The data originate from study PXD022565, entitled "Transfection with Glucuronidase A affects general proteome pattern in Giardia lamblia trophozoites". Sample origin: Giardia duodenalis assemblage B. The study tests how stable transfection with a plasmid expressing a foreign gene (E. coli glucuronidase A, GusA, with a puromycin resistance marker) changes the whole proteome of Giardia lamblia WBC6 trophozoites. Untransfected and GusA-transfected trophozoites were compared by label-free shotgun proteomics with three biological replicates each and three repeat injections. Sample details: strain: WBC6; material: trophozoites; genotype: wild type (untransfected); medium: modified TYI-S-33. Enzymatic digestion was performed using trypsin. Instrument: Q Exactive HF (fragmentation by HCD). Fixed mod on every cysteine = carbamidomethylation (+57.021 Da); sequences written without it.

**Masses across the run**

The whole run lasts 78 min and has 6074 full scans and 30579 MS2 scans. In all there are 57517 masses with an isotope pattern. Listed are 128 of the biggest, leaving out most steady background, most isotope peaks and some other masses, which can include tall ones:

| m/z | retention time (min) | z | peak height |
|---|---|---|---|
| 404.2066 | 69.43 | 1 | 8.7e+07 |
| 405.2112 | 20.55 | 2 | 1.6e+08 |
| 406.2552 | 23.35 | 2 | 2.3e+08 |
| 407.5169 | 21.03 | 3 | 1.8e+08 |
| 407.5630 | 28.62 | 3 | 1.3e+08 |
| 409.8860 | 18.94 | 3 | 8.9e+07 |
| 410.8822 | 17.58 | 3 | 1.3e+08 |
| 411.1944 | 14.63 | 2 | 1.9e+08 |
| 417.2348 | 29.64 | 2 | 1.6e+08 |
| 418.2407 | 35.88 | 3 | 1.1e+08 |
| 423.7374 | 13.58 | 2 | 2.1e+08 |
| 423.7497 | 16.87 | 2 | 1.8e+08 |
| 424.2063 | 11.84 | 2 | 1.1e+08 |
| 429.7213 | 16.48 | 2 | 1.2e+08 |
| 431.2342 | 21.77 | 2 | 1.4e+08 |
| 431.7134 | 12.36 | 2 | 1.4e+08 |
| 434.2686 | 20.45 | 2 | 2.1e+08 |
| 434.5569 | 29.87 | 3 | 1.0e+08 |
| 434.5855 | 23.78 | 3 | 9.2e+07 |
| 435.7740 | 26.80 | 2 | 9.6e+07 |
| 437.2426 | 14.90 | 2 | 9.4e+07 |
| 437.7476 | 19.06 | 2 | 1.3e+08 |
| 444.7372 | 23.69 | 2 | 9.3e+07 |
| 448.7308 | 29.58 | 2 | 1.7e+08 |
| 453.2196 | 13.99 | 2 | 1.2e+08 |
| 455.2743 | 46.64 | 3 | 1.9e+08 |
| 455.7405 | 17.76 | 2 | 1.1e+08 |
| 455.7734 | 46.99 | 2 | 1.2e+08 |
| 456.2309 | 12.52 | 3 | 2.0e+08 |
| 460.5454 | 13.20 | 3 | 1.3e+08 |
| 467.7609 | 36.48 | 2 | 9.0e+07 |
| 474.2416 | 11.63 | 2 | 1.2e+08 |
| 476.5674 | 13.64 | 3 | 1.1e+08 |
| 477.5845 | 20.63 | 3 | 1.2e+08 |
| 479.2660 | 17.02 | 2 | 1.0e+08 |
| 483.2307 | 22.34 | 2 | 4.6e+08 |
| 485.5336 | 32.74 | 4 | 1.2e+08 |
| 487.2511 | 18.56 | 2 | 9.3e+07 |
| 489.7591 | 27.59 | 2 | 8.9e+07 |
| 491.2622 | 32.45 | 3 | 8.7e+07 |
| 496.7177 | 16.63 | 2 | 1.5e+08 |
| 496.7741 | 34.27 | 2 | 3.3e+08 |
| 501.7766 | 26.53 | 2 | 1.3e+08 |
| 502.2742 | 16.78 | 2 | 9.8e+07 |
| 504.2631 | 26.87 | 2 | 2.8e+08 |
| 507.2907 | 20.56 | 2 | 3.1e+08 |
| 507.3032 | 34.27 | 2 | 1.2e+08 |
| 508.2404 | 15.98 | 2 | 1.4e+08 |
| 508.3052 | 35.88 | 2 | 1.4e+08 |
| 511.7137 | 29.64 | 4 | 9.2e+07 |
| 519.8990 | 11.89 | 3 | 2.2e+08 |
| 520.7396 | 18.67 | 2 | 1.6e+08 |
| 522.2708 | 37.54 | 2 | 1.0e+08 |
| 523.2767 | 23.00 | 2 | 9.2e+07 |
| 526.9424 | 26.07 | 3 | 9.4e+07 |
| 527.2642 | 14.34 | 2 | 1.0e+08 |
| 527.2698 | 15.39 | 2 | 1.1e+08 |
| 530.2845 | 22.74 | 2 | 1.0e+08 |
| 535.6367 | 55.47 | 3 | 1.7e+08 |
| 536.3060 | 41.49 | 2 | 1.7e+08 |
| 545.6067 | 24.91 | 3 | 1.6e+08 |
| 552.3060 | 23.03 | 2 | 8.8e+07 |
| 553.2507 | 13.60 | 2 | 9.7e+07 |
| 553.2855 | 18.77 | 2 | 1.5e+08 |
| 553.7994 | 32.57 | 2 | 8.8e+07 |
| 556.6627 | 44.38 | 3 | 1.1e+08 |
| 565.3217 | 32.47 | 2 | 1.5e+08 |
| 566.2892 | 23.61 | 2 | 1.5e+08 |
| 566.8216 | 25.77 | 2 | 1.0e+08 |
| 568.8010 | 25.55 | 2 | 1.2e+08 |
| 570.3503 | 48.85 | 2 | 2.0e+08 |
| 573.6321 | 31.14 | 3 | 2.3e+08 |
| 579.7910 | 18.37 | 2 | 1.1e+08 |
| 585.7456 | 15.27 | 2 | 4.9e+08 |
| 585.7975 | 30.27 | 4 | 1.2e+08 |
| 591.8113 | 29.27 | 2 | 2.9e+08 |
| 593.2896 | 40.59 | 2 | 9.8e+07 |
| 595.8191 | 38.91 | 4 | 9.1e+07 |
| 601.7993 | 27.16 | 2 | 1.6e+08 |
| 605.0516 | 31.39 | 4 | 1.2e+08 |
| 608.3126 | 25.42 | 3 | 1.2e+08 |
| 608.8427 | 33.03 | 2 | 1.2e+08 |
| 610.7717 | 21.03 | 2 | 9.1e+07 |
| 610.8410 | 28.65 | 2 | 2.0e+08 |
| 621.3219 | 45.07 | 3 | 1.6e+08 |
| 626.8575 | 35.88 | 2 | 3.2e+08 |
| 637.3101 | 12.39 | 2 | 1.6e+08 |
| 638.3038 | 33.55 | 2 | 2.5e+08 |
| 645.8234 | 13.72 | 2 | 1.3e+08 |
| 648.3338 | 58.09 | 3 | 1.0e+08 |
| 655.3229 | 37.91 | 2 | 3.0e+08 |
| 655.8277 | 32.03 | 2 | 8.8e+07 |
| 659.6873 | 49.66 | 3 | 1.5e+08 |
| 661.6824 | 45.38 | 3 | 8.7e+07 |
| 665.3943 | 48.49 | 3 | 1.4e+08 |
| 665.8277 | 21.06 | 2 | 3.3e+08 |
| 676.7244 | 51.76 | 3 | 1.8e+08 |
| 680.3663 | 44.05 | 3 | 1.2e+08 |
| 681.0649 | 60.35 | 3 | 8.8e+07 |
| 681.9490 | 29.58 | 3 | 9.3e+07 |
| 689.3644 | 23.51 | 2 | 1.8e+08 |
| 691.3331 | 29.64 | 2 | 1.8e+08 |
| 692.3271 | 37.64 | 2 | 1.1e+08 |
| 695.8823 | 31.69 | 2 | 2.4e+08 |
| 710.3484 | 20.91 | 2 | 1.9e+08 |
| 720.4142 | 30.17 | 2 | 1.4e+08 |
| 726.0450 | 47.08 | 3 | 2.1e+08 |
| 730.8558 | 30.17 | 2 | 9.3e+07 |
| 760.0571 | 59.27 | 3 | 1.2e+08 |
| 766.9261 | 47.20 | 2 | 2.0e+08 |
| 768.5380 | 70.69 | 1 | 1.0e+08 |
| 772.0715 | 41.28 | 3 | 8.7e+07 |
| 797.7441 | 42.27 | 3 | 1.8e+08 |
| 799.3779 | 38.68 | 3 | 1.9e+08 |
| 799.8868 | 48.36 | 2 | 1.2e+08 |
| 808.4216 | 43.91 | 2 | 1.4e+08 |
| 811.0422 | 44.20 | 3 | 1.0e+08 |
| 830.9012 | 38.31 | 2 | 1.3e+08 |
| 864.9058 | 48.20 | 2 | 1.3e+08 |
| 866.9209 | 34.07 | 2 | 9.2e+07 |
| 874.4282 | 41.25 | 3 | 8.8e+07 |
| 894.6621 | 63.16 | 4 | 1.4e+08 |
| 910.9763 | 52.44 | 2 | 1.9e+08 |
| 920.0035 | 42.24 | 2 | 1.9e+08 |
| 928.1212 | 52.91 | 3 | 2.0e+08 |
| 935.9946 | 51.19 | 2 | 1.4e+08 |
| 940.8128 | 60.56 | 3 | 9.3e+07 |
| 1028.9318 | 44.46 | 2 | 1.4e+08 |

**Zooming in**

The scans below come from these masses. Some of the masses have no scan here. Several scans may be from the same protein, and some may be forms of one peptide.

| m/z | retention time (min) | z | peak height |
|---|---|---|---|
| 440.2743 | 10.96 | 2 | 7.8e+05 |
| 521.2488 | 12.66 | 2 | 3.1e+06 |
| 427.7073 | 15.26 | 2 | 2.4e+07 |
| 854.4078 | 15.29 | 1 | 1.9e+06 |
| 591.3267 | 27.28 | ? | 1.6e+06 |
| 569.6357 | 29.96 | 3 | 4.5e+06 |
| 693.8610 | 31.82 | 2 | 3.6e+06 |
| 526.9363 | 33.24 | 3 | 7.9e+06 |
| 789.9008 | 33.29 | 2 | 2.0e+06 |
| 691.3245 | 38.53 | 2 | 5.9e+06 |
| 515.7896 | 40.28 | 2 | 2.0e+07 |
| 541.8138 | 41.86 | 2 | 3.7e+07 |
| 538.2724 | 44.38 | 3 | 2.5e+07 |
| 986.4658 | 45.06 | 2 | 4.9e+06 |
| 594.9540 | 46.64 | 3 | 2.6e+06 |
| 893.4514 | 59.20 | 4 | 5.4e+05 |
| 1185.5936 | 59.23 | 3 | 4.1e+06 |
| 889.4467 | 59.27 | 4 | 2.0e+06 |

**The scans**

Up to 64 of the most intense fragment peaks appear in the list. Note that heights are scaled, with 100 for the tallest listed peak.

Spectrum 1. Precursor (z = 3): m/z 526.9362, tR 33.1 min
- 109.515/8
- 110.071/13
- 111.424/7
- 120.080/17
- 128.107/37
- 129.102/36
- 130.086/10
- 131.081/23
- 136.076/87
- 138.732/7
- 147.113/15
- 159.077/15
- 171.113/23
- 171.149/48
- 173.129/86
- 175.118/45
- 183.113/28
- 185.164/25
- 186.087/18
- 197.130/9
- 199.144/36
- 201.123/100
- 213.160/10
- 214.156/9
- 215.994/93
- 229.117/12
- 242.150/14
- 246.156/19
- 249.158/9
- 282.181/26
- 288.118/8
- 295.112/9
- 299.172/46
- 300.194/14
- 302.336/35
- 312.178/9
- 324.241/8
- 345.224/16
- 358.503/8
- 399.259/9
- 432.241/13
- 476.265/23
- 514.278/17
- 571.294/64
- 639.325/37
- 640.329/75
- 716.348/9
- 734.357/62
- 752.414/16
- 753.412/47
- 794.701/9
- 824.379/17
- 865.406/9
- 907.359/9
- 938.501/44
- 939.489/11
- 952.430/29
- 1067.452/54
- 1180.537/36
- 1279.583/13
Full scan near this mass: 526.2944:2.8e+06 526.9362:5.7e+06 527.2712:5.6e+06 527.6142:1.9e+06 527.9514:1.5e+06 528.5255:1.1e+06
Peptide candidates:
1. VTVVLDSMYGTTHR (99%)
Protein: A-type flavoprotein lateral transfer candidate (QR46_4521, A0A132NN50)
Interpreted peaks: 110.071 = imm. H; 131.081 = internal GT-CO; 136.076 = imm. Y; 159.077 = internal GT; 171.149 = internal VV-CO; 173.129 = a2; 175.118 = y1; 183.113 = b2-H2O; 185.164 = internal VL-CO; 199.144 = internal VV; 201.123 = b2; 213.160 = internal VL; 229.117 = internal LD; 282.181 = b3-H2O; 295.112 = internal MY; 300.194 = b3; 312.178 = y2; 399.259 = b4; 514.278 = y4; 571.294 = y5; 716.348 = y6-H2O; 734.357 = y6; 865.406 = y7; 952.430 = y8; 1067.452 = y9; 1180.537 = y10
Likely co-fragmented peptide: LGQLYMVAR/2 at m/z 525.79, with 171.113 = b2; 246.156 = y2; 299.172 = b3; 345.224 = y3; 476.265 = y4; 639.325 = y5; 752.414 = y6

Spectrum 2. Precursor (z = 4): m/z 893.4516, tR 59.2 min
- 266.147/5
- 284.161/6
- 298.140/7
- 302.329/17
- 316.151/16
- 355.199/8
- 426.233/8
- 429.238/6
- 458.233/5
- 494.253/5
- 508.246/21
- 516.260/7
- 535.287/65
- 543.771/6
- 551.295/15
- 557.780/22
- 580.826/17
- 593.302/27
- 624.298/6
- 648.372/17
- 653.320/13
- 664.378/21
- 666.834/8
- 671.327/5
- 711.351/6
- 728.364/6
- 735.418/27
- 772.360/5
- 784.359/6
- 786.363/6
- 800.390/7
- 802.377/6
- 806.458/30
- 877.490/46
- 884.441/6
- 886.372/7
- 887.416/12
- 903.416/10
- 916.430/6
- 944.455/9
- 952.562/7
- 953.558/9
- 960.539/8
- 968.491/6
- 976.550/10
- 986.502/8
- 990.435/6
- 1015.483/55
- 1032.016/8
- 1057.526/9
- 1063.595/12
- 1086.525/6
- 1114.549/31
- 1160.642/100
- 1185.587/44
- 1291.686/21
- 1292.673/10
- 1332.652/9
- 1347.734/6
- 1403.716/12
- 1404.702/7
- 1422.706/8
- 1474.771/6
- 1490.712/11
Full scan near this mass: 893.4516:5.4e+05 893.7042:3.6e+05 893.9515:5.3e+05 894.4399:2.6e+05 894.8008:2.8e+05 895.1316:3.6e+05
Peptide candidates:
1. VALHTYDSGAVAFASPTLNNTM(+15.99)M(+15.99)PSIAAALNYVK (90%)
Protein: A-type flavoprotein lateral transfer candidate (QR46_4521, A0A132NN50)
Interpreted peaks: 426.233 = internal PTLN; 508.246 = b10++; 557.780 = b11++; 593.302 = b12++; 666.834 = b13++; 800.390 = b7; 887.416 = b8; 944.455 = b9; 1015.483 = b10; 1032.016 = y19-H2O++; 1057.526 = b21-NH3++; 1114.549 = b11; 1185.587 = b12; 1332.652 = b13; 1403.716 = b14; 1422.706 = y13-H2O; 1490.712 = b15

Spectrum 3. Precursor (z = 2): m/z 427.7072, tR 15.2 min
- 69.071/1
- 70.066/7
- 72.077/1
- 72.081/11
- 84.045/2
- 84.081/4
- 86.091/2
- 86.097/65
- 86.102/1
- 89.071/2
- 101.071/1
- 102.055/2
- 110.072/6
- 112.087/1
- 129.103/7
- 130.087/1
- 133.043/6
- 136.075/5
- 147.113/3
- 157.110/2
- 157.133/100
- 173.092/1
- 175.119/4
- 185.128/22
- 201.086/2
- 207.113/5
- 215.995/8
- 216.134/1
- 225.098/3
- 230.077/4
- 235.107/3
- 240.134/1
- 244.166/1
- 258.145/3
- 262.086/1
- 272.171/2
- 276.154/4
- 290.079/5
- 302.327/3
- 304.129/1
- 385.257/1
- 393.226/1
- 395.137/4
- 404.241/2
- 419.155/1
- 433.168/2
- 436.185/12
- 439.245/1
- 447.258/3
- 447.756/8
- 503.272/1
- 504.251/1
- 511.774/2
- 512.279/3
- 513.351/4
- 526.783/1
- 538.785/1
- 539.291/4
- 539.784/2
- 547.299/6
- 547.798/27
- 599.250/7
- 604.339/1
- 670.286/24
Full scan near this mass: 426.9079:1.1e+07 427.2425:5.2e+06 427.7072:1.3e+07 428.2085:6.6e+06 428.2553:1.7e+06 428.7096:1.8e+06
Peptide candidates:
1. AIAYCEK (99%)
Protein: A-type flavoprotein lateral transfer candidate (QR46_4521, A0A132NN50)
Interpreted peaks: 84.045 = imm. E-H2O; 84.081 = imm. K-NH3; 86.097 = imm. L/I; 102.055 = imm. E; 129.103 = y1-H2O; 130.087 = y1-NH3; 133.043 = imm. C(cam); 136.075 = imm. Y; 147.113 = y1; 157.133 = a2; 185.128 = b2; 207.113 = internal AY-CO; 235.107 = internal AY; 258.145 = y2-H2O; 262.086 = internal CE-CO; 276.154 = y2; 290.079 = internal CE; 395.137 = internal AYC; 419.155 = y3-NH3; 436.185 = y3; 599.250 = y4; 670.286 = y5

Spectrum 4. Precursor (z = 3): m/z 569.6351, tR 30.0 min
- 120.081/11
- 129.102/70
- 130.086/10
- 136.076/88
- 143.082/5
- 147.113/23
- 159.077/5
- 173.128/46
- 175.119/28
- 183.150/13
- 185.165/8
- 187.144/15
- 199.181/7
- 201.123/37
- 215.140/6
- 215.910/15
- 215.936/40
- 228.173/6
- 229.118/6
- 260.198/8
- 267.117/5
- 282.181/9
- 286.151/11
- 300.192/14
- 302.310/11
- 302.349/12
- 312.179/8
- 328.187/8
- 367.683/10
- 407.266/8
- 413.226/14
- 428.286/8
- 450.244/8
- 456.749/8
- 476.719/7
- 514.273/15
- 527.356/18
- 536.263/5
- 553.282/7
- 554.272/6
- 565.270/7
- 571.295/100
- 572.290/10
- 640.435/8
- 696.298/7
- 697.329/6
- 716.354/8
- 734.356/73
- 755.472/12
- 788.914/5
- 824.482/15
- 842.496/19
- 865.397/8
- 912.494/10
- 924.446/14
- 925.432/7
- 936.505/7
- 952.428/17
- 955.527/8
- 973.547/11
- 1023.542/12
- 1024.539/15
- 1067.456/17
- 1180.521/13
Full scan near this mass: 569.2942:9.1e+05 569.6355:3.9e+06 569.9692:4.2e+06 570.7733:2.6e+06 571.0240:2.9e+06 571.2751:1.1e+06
Relative to scan 1, the neutral mass is about 128.10 Da heavier. The peaks in common include scan 1's y1, y2, y4, y5, y6, y7, y8 and y9. Moved by the same mass: that scan's b3 to 428.286 (b4 here), b4 to 527.356 (b5 here).
Peptide candidates:
1. KVTVVLDSMYGTTHR (99%)
Protein: A-type flavoprotein lateral transfer candidate (QR46_4521, A0A132NN50)
Interpreted peaks: 136.076 = imm. Y; 159.077 = internal GT; 173.128 = internal VT-CO; 175.119 = y1; 201.123 = internal VT; 228.173 = b2; 229.118 = internal LD; 282.181 = internal VTV-H2O; 286.151 = y5++; 300.192 = internal VTV; 312.179 = y2; 328.187 = internal VLD; 367.683 = y6++; 413.226 = y3; 428.286 = b4; 476.719 = y8++; 514.273 = y4; 527.356 = b5; 553.282 = y5-H2O; 554.272 = y5-NH3; 571.295 = y5; 640.435 = b6; 716.354 = y6-H2O; 734.356 = y6; 755.472 = b7; 824.482 = b8-H2O; 842.496 = b8; 865.397 = y7; 952.428 = y8; 955.527 = b9-H2O; 973.547 = b9; 1067.456 = y9

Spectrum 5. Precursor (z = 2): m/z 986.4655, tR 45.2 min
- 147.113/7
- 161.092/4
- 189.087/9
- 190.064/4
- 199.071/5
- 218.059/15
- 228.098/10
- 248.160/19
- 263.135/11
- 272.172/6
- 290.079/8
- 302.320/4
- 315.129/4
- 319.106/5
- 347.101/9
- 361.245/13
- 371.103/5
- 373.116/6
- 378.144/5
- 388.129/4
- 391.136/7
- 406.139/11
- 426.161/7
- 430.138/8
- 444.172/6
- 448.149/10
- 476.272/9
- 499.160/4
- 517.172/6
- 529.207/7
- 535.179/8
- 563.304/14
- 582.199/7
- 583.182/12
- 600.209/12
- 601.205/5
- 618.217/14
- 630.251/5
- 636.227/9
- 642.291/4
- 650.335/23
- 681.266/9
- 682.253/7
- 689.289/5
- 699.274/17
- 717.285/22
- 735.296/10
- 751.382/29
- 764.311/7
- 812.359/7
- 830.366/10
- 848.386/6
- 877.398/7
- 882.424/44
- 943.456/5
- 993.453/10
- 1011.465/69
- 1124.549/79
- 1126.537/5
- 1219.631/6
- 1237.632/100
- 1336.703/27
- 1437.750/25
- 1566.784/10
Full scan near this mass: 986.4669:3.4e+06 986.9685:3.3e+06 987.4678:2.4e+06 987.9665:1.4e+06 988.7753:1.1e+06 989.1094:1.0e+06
Peptide candidates:
1. STGCETVLLEMTSSDITK (99%)
Protein: A-type flavoprotein lateral transfer candidate (QR46_4521, A0A132NN50)
Interpreted peaks: 147.113 = y1; 161.092 = a2; 189.087 = b2; 190.064 = internal GC-CO; 218.059 = internal GC; 228.098 = b3-H2O; 248.160 = y2; 290.079 = internal CE; 319.106 = internal TGC; 347.101 = internal GCE; 361.245 = y3; 378.144 = a4; 388.129 = b4-H2O; 406.139 = b4; 448.149 = internal TGCE; 476.272 = y4; 517.172 = b5-H2O; 535.179 = b5; 563.304 = y5; 618.217 = b6-H2O; 636.227 = b6; 650.335 = y6; 717.285 = b7-H2O; 735.296 = b7; 751.382 = y7; 830.366 = b8-H2O; 848.386 = b8; 882.424 = y8; 943.456 = b9-H2O; 993.453 = y9-H2O; 1011.465 = y9; 1124.549 = y10; 1219.631 = y11-H2O; 1237.632 = y11; 1336.703 = y12; 1437.750 = y13; 1566.784 = y14

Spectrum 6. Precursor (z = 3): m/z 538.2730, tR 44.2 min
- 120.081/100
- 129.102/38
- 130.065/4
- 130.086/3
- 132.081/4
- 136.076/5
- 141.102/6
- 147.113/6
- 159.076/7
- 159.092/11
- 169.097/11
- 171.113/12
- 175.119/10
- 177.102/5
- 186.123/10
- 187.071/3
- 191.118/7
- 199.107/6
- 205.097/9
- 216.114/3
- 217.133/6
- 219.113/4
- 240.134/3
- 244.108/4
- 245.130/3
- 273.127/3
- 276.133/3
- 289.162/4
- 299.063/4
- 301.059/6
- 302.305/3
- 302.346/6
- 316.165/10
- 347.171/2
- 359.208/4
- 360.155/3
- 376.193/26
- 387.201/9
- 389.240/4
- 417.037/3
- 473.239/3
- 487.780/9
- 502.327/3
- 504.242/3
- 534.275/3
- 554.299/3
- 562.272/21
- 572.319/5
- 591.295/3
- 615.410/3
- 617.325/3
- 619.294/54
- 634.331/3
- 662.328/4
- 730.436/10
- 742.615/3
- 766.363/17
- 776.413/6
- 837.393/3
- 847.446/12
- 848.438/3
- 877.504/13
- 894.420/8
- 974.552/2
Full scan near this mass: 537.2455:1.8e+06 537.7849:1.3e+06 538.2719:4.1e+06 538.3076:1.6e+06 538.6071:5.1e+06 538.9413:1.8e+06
Peptide candidates:
1. GKPAFAFGAFGWSNR (99%)
Protein: A-type flavoprotein lateral transfer candidate (QR46_4521, A0A132NN50)
Interpreted peaks: 120.081 = imm. F; 159.092 = imm. W; 169.097 = b2-NH3; 175.119 = y1; 177.102 = internal FG-CO; 186.123 = b2; 191.118 = internal AF-CO; 205.097 = internal FG; 216.114 = internal GW-CO; 219.113 = internal AF; 244.108 = internal GW; 273.127 = y4-NH3++; 276.133 = internal AFG; 289.162 = y2; 316.165 = internal PAF; 347.171 = internal AFGA; 376.193 = y3; 387.201 = internal PAFA; 562.272 = y4; 572.319 = b6; 591.295 = internal PAFAFG; 619.294 = y5; 766.363 = y6; 776.413 = b8; 837.393 = y7; 847.446 = b9; 894.420 = y8

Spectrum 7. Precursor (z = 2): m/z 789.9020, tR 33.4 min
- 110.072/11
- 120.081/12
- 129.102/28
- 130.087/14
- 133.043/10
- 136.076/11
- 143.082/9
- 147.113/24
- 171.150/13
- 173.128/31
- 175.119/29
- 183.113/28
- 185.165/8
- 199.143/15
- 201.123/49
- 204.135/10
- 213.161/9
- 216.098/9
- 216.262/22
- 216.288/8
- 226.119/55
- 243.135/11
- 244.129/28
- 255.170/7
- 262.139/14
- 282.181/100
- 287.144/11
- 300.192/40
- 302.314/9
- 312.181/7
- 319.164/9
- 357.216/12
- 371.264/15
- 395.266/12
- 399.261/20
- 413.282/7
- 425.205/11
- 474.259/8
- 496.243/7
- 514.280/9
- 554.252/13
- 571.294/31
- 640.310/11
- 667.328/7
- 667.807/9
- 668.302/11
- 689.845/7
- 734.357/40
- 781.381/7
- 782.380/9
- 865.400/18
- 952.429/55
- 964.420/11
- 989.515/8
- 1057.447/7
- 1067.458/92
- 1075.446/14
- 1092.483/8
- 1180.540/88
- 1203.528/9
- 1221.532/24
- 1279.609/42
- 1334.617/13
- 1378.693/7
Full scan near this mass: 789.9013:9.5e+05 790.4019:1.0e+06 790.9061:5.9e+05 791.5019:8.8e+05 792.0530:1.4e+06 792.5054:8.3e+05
The same neutral mass as scan 1, at another charge and at about the same time. Recurring here: scan 1's y1, y2, y5, y6, y7, y8, y9 and y10.
Peptide candidates:
1. VTVVLDSMYGTTHR (99%)
Protein: A-type flavoprotein lateral transfer candidate (QR46_4521, A0A132NN50)
Interpreted peaks: 110.072 = imm. H; 136.076 = imm. Y; 171.150 = internal VV-CO; 173.128 = a2; 175.119 = y1; 183.113 = b2-H2O; 185.165 = internal VL-CO; 199.143 = internal VV; 201.123 = b2; 213.161 = internal VL; 282.181 = b3-H2O; 300.192 = b3; 312.181 = y2; 371.264 = a4; 399.261 = b4; 571.294 = y5; 640.310 = y11++; 689.845 = y12++; 734.357 = y6; 781.381 = precursor-NH3++; 865.400 = y7; 952.429 = y8; 1067.458 = y9; 1180.540 = y10; 1279.609 = y11

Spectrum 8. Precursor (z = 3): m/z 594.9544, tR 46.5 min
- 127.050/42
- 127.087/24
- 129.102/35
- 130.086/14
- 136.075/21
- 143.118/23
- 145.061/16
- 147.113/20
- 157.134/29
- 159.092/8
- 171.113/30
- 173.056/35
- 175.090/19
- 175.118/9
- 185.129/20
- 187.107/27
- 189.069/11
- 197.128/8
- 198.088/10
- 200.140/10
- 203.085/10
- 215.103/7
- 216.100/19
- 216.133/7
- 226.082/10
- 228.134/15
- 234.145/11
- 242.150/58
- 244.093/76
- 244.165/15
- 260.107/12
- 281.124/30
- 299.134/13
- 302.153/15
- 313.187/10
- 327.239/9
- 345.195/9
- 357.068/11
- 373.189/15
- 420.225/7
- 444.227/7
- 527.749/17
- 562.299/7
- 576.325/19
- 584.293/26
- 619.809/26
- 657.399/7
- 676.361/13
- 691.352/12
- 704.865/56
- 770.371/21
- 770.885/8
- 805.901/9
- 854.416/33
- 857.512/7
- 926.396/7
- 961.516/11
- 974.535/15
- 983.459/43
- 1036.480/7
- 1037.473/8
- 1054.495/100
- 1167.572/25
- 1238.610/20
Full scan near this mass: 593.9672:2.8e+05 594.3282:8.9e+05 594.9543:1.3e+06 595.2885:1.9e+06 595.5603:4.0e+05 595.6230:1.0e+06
Peptide candidates:
1. GDAMGLAIAEYDRWSK (99%)
Protein: A-type flavoprotein lateral transfer candidate (QR46_4521, A0A132NN50)
Interpreted peaks: 129.102 = y1-H2O; 130.086 = y1-NH3; 136.075 = imm. Y; 143.118 = internal GL-CO; 145.061 = a2; 147.113 = y1; 157.134 = internal LA-CO; 159.092 = imm. W; 171.113 = internal GL; 173.056 = b2; 175.090 = internal AM-CO; 185.129 = internal LA; 189.069 = internal MG; 203.085 = internal AM; 216.100 = a3; 216.133 = y2-H2O; 226.082 = b3-H2O; 234.145 = y2; 242.150 = internal GLA; 244.093 = b3; 260.107 = internal AMG; 302.153 = internal MGL; 373.189 = internal AMGL; 420.225 = y3; 527.749 = y8++; 576.325 = y4; 584.293 = y9++; 619.809 = y10++; 691.352 = y5; 704.865 = y12++; 805.901 = y14++; 854.416 = y6; 983.459 = y7; 1036.480 = y8-H2O; 1037.473 = y8-NH3; 1054.495 = y8; 1167.572 = y9; 1238.610 = y10

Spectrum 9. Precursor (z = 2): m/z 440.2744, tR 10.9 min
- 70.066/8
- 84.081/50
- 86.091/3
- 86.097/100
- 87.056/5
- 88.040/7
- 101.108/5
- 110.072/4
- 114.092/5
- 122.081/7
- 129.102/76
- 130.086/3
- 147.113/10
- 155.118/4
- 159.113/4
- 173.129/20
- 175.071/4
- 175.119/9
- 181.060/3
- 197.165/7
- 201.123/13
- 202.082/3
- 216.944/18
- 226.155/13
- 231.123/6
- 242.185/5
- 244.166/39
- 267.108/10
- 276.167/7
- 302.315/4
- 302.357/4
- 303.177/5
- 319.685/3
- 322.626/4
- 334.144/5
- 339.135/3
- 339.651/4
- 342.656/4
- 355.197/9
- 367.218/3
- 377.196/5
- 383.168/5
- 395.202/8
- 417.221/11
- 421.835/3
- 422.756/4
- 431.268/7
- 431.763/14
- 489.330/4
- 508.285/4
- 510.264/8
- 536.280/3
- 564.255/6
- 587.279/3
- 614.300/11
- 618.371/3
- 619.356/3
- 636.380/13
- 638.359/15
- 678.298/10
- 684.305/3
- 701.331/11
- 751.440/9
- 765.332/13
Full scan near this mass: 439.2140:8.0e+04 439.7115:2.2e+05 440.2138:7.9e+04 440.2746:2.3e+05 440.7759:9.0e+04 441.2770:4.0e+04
Peptide candidates:
1. KIKHEPK (99%)
Interpreted peaks: 70.066 = imm. P; 84.081 = imm. K-NH3; 86.097 = imm. L/I; 101.108 = a1; 110.072 = imm. H; 129.102 = y1-H2O; 130.086 = y1-NH3; 147.113 = y1; 226.155 = y2-H2O; 242.185 = b2; 244.166 = y2; 319.685 = y5++; 355.197 = y3-H2O; 367.218 = b6++; 395.202 = internal KHE; 431.268 = precursor-H2O++; 431.763 = precursor-NH3++; 489.330 = b4-H2O; 508.285 = internal IKHE; 510.264 = y4; 618.371 = b5-H2O; 619.356 = b5-NH3; 636.380 = b5; 638.359 = y5; 751.440 = y6
Likely co-fragmented peptide: LSNM(+15.99)NQR/2 at m/z 439.71, with 175.119 = y1; 201.123 = b2; 303.177 = y2; 417.221 = y3; 564.255 = y4; 678.298 = y5; 765.332 = y6

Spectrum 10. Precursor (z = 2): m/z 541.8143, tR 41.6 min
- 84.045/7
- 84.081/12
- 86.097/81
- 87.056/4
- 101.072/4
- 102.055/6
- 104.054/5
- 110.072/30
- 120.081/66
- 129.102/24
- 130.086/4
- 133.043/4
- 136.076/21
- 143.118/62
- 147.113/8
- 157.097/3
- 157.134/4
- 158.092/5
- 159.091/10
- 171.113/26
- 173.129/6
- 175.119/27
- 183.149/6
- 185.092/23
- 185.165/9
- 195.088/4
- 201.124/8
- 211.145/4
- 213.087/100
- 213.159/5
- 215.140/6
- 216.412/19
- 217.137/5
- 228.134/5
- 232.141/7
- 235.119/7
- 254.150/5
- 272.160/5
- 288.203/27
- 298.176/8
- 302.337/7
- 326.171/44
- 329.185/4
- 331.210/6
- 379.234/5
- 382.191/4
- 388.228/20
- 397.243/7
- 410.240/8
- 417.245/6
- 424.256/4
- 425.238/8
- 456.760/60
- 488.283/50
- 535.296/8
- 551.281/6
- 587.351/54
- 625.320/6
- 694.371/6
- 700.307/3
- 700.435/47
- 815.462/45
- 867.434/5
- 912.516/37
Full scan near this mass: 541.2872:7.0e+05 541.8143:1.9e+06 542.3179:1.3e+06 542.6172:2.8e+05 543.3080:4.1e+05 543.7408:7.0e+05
Peptide candidates:
1. AVPDIVAELR (99%)
Protein: A-type flavoprotein lateral transfer candidate (QR46_4521, A0A132NN50)
Interpreted peaks: 84.045 = imm. E-H2O; 86.097 = imm. L/I; 102.055 = imm. E; 143.118 = a2; 158.092 = y1-NH3; 171.113 = b2; 175.119 = y1; 185.092 = internal PD-CO; 185.165 = internal IV-CO; 213.087 = internal PD; 213.159 = internal IV; 288.203 = y2; 326.171 = internal PDI; 417.245 = y3; 425.238 = internal VPDI; 456.760 = y8++; 488.283 = y4; 587.351 = y5; 625.320 = internal PDIVAE; 700.435 = y6; 815.462 = y7; 912.516 = y8

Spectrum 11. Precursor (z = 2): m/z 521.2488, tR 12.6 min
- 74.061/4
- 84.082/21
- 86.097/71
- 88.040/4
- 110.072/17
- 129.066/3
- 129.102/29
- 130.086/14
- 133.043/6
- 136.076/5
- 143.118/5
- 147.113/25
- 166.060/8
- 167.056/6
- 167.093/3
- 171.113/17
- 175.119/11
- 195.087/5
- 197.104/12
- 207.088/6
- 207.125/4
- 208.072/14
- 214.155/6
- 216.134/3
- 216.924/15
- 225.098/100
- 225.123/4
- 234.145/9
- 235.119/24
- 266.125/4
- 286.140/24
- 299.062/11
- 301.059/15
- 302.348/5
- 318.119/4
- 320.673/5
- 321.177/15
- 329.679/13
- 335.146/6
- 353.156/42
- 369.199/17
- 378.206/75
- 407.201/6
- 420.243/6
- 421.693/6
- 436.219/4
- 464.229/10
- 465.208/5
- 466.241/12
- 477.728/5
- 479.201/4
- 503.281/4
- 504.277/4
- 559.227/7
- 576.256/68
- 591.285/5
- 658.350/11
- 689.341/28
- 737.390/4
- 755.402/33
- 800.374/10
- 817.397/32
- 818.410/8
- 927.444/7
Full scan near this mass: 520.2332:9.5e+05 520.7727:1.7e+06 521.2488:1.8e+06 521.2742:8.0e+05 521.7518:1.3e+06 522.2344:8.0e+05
Peptide candidates:
1. SHQLPGSCR (99%)
Interpreted peaks: 86.097 = imm. L/I; 110.072 = imm. H; 133.043 = imm. C(cam); 175.119 = y1; 197.104 = a2; 207.088 = b2-H2O; 225.098 = b2; 266.125 = internal HQ; 318.119 = y2-NH3; 335.146 = y2; 353.156 = b3; 466.241 = b4; 477.728 = y8++; 479.201 = y4; 559.227 = y5-NH3; 576.256 = y5; 689.341 = y6; 800.374 = y7-NH3; 817.397 = y7
Likely co-fragmented peptide: LGDPHTVSSK/2 at m/z 520.77, with 147.113 = y1; 171.113 = b2; 234.145 = y2; 286.140 = b3; 321.177 = y3; 420.243 = y4; 658.350 = y6; 755.402 = y7

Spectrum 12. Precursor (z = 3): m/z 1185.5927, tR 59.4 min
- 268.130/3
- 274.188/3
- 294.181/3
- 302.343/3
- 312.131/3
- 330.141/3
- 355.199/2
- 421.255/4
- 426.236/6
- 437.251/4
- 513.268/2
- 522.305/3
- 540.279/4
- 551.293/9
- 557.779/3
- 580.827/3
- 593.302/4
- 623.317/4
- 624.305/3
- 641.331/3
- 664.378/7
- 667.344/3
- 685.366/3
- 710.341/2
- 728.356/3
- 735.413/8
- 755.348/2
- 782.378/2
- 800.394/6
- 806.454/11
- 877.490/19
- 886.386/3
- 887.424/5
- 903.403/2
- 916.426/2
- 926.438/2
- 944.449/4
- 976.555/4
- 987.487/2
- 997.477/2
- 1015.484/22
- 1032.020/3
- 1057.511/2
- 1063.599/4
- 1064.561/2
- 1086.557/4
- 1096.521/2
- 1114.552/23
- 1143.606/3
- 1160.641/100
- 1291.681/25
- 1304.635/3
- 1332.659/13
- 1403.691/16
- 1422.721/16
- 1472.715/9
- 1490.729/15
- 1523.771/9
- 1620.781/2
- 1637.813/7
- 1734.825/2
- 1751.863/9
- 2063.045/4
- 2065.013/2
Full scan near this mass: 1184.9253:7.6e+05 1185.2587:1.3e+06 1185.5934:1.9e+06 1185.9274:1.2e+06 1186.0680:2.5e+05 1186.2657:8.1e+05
Peptide candidates:
1. VALHTYDSGAVAFASPTLNNTM(+15.99)MPSIAAALNYVK (45%)
2. VALHTYDSGAVAFASPTLNNTMM(+15.99)PSIAAALNYVK (40%)
The peaks do not settle the modification site.
Protein: A-type flavoprotein lateral transfer candidate (QR46_4521, A0A132NN50)
Interpreted peaks (top candidate): 312.131 = internal NNT-H2O; 330.141 = internal NNT; 421.255 = b4; 426.236 = internal PTLN; 522.305 = b5; 540.279 = internal PTLNN; 557.779 = b11++; 593.302 = b12++; 685.366 = b6; 782.378 = b7-H2O; 800.394 = b7; 887.424 = b8; 926.438 = b9-H2O; 944.449 = b9; 987.487 = a10; 997.477 = b10-H2O; 1015.484 = b10; 1057.511 = b21-NH3++; 1086.557 = a11; 1114.552 = b11; 1332.659 = b13; 1403.691 = b14; 1472.715 = b15-H2O; 1490.729 = b15

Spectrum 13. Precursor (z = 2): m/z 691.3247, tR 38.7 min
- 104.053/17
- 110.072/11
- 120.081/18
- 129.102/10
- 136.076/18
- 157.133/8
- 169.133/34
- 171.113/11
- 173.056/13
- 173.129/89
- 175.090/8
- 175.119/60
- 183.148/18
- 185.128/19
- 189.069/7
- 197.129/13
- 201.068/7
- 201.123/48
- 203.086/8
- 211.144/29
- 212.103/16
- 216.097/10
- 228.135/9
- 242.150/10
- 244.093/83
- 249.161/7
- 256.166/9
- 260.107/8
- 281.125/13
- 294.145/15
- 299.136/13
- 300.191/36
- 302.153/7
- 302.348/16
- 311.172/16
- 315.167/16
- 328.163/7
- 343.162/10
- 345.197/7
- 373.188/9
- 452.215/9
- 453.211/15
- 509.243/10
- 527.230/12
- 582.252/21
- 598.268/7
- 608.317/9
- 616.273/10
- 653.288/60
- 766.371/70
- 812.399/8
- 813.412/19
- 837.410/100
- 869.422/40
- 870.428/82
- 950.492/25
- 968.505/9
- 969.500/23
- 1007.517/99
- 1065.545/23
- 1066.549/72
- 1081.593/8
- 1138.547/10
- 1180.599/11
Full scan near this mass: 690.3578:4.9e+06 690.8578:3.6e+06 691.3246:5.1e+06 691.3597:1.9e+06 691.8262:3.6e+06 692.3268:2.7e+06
Compared with scan 8, the neutral mass is about 401.21 Da lighter. Shared peaks include scan 8's b2 and b3. Shifted by that mass: that scan's y4 to 175.119 (y1 here), y6 to 453.211 (y3 here), y7 to 582.252 (y4 here), y8 to 653.288 (y5 here), y9 to 766.371 (y6 here).
Peptide candidates:
1. GDAMGLAIAEYDR (99%)
Protein: A-type flavoprotein lateral transfer candidate (QR46_4521, A0A132NN50)
Interpreted peaks: 104.053 = imm. M; 136.076 = imm. Y; 157.133 = internal LA-CO; 171.113 = internal GL; 173.056 = b2; 175.090 = internal AM-CO; 175.119 = y1; 185.128 = internal LA; 189.069 = internal MG; 203.086 = internal AM; 216.097 = a3; 242.150 = internal GLA; 244.093 = b3; 256.166 = internal AIA; 260.107 = internal AMG; 302.153 = internal MGL; 373.188 = internal AMGL; 453.211 = y3; 527.230 = b6-H2O; 582.252 = y4; 598.268 = b7-H2O; 616.273 = b7; 653.288 = y5; 766.371 = y6; 837.410 = y7; 950.492 = y8; 1007.517 = y9; 1138.547 = y10
Likely co-fragmented peptide: SINPVGGFVNYGR/2 at m/z 690.36, with 201.123 = b2; 315.167 = b3; 509.243 = y4; 608.317 = y5; 812.399 = y7; 869.422 = y8; 1065.545 = y10

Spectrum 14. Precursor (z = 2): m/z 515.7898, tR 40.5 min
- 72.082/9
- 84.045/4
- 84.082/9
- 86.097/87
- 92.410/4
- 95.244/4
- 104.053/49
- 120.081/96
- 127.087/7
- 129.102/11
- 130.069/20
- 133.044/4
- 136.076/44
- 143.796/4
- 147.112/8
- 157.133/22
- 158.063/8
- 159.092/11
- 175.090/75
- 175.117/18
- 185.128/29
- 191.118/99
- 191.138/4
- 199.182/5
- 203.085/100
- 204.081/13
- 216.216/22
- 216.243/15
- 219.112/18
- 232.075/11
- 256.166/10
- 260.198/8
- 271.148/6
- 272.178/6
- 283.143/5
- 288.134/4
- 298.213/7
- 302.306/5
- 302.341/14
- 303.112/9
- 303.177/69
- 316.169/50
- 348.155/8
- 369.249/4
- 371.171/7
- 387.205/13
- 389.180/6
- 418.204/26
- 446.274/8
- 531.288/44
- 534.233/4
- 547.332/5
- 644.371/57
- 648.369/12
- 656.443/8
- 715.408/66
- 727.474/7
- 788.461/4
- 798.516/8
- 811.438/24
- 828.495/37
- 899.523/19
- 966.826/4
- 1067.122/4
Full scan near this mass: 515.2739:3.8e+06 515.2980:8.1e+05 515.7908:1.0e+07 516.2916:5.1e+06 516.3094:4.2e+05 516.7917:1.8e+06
Peptide candidates:
1. MALALLDGAR (99%)
Protein: A-type flavoprotein lateral transfer candidate (QR46_4521, A0A132NN50)
Interpreted peaks: 86.097 = imm. L/I; 104.053 = imm. M; 157.133 = internal AL-CO; 175.090 = a2; 175.117 = y1; 185.128 = internal AL; 203.085 = b2; 256.166 = internal ALA; 298.213 = internal LAL; 303.177 = y3; 316.169 = b3; 369.249 = internal ALAL; 387.205 = b4; 418.204 = y4; 531.288 = y5; 644.371 = y6; 715.408 = y7; 828.495 = y8; 899.523 = y9

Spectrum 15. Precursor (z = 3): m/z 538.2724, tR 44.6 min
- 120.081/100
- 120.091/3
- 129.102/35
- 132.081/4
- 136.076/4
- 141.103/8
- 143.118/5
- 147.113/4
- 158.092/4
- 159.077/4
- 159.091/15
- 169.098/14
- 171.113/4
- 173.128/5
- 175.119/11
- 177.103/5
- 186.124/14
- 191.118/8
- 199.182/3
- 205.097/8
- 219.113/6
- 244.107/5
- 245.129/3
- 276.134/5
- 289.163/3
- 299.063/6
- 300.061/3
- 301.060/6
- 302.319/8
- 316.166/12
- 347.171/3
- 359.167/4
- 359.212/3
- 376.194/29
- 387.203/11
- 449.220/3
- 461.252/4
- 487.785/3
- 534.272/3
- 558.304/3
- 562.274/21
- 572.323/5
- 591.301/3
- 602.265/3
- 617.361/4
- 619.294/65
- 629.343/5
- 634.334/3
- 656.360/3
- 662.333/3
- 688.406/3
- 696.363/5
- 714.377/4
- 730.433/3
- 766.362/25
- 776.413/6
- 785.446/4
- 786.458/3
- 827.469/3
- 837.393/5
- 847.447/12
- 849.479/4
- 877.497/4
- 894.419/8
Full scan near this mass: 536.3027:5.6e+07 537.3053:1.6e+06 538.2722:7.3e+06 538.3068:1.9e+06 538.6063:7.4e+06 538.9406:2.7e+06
Same precursor as scan 6 and at about the same time. The peaks in common include scan 6's y1, y2, y3, y4, y5, y6, y7 and y8.
Peptide candidates:
1. GKPAFAFGAFGWSNR (99%)
Protein: A-type flavoprotein lateral transfer candidate (QR46_4521, A0A132NN50)
Interpreted peaks: 120.081 = imm. F; 158.092 = y1-NH3; 159.091 = imm. W; 169.098 = b2-NH3; 175.119 = y1; 177.103 = internal FG-CO; 186.124 = b2; 191.118 = internal AF-CO; 205.097 = internal FG; 219.113 = internal AF; 244.107 = internal GW; 276.134 = internal AFG; 289.163 = y2; 316.166 = internal PAF; 347.171 = internal AFGA; 359.167 = y3-NH3; 376.194 = y3; 387.203 = internal PAFA; 534.272 = internal PAFAF; 562.274 = y4; 572.323 = b6; 602.265 = y5-NH3; 619.294 = y5; 766.362 = y6; 776.413 = b8; 837.393 = y7; 847.447 = b9; 894.419 = y8

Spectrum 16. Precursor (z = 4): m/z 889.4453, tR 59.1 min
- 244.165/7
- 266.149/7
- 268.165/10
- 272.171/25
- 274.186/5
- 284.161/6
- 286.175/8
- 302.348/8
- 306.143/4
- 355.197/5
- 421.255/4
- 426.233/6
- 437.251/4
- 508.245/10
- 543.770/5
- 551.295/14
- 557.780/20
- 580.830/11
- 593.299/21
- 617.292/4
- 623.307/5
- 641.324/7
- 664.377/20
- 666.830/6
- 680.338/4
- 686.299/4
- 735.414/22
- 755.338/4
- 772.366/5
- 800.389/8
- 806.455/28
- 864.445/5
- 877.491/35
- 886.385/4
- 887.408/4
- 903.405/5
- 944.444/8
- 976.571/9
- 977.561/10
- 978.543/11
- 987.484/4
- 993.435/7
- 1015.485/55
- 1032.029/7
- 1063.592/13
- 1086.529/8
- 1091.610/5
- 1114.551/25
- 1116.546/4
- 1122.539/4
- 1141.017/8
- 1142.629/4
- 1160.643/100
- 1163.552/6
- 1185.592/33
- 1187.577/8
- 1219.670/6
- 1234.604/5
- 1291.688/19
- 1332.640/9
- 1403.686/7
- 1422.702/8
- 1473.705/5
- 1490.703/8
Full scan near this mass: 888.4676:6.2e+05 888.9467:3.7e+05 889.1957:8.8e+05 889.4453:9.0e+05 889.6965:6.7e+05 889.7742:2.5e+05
Against scan 2, the neutral mass is about 16.03 Da lighter. Recurring here: that scan's b11, b11++, b12, b12++, b13, b13++, b14 and b15.
Peptide candidates:
1. VALHTYDSGAVAFASPTLNNTMM(+15.99)PSIAAALNYVK (50%)
2. VALHTYDSGAVAFASPTLNNTM(+15.99)MPSIAAALNYVK (40%)
The peaks do not settle the modification site.
Protein: A-type flavoprotein lateral transfer candidate (QR46_4521, A0A132NN50)
Interpreted peaks (top candidate): 306.143 = internal FAS; 421.255 = b4; 426.233 = internal PTLN; 508.245 = b10++; 557.780 = b11++; 593.299 = b12++; 641.324 = internal PTLNNT; 666.830 = b13++; 800.389 = b7; 944.444 = b9; 987.484 = a10; 1015.485 = b10; 1114.551 = b11; 1122.539 = b22-H2O++; 1185.592 = b12; 1332.640 = b13; 1403.686 = b14; 1490.703 = b15

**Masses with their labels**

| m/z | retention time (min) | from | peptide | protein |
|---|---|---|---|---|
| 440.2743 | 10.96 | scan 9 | KIKHEPK | - |
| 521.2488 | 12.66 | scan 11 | SHQLPGSCR | - |
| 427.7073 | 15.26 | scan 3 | AIAYCEK | A-type flavoprotein lateral transfer candidate (A0A132NN50) |
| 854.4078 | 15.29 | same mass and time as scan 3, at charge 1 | AIAYCEK | A-type flavoprotein lateral transfer candidate (A0A132NN50) |
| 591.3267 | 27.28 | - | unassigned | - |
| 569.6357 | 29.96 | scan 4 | KVTVVLDSMYGTTHR | A-type flavoprotein lateral transfer candidate (A0A132NN50) |
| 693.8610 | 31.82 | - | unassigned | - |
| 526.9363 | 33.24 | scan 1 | VTVVLDSMYGTTHR | A-type flavoprotein lateral transfer candidate (A0A132NN50) |
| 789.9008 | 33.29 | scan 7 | VTVVLDSMYGTTHR | A-type flavoprotein lateral transfer candidate (A0A132NN50) |
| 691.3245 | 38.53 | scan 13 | GDAMGLAIAEYDR | A-type flavoprotein lateral transfer candidate (A0A132NN50) |
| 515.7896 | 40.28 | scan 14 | MALALLDGAR | A-type flavoprotein lateral transfer candidate (A0A132NN50) |
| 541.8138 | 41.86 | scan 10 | AVPDIVAELR | A-type flavoprotein lateral transfer candidate (A0A132NN50) |
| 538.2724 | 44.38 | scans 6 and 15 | GKPAFAFGAFGWSNR | A-type flavoprotein lateral transfer candidate (A0A132NN50) |
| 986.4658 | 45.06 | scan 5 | STGCETVLLEMTSSDITK | A-type flavoprotein lateral transfer candidate (A0A132NN50) |
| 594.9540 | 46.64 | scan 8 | GDAMGLAIAEYDRWSK | A-type flavoprotein lateral transfer candidate (A0A132NN50) |
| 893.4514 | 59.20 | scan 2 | VALHTYDSGAVAFASPTLNNTM(+15.99)M(+15.99)PSIAAALNYVK | A-type flavoprotein lateral transfer candidate (A0A132NN50) |
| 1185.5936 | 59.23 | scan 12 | VALHTYDSGAVAFASPTLNNTM(+15.99)MPSIAAALNYVK (site uncertain) | A-type flavoprotein lateral transfer candidate (A0A132NN50) |
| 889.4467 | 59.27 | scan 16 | VALHTYDSGAVAFASPTLNNTMM(+15.99)PSIAAALNYVK (site uncertain) | A-type flavoprotein lateral transfer candidate (A0A132NN50) |

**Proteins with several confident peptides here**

- Scans 1, 2, 3, 4, 5, 6, 7, 8, 10, 12, 13, 14, 15 and 16: 10 peptides of A-type flavoprotein lateral transfer candidate (QR46_4521, A0A132NN50). These scans cover residues 219-234, 241-317, 324-348 and 386-392 of its 397 residues.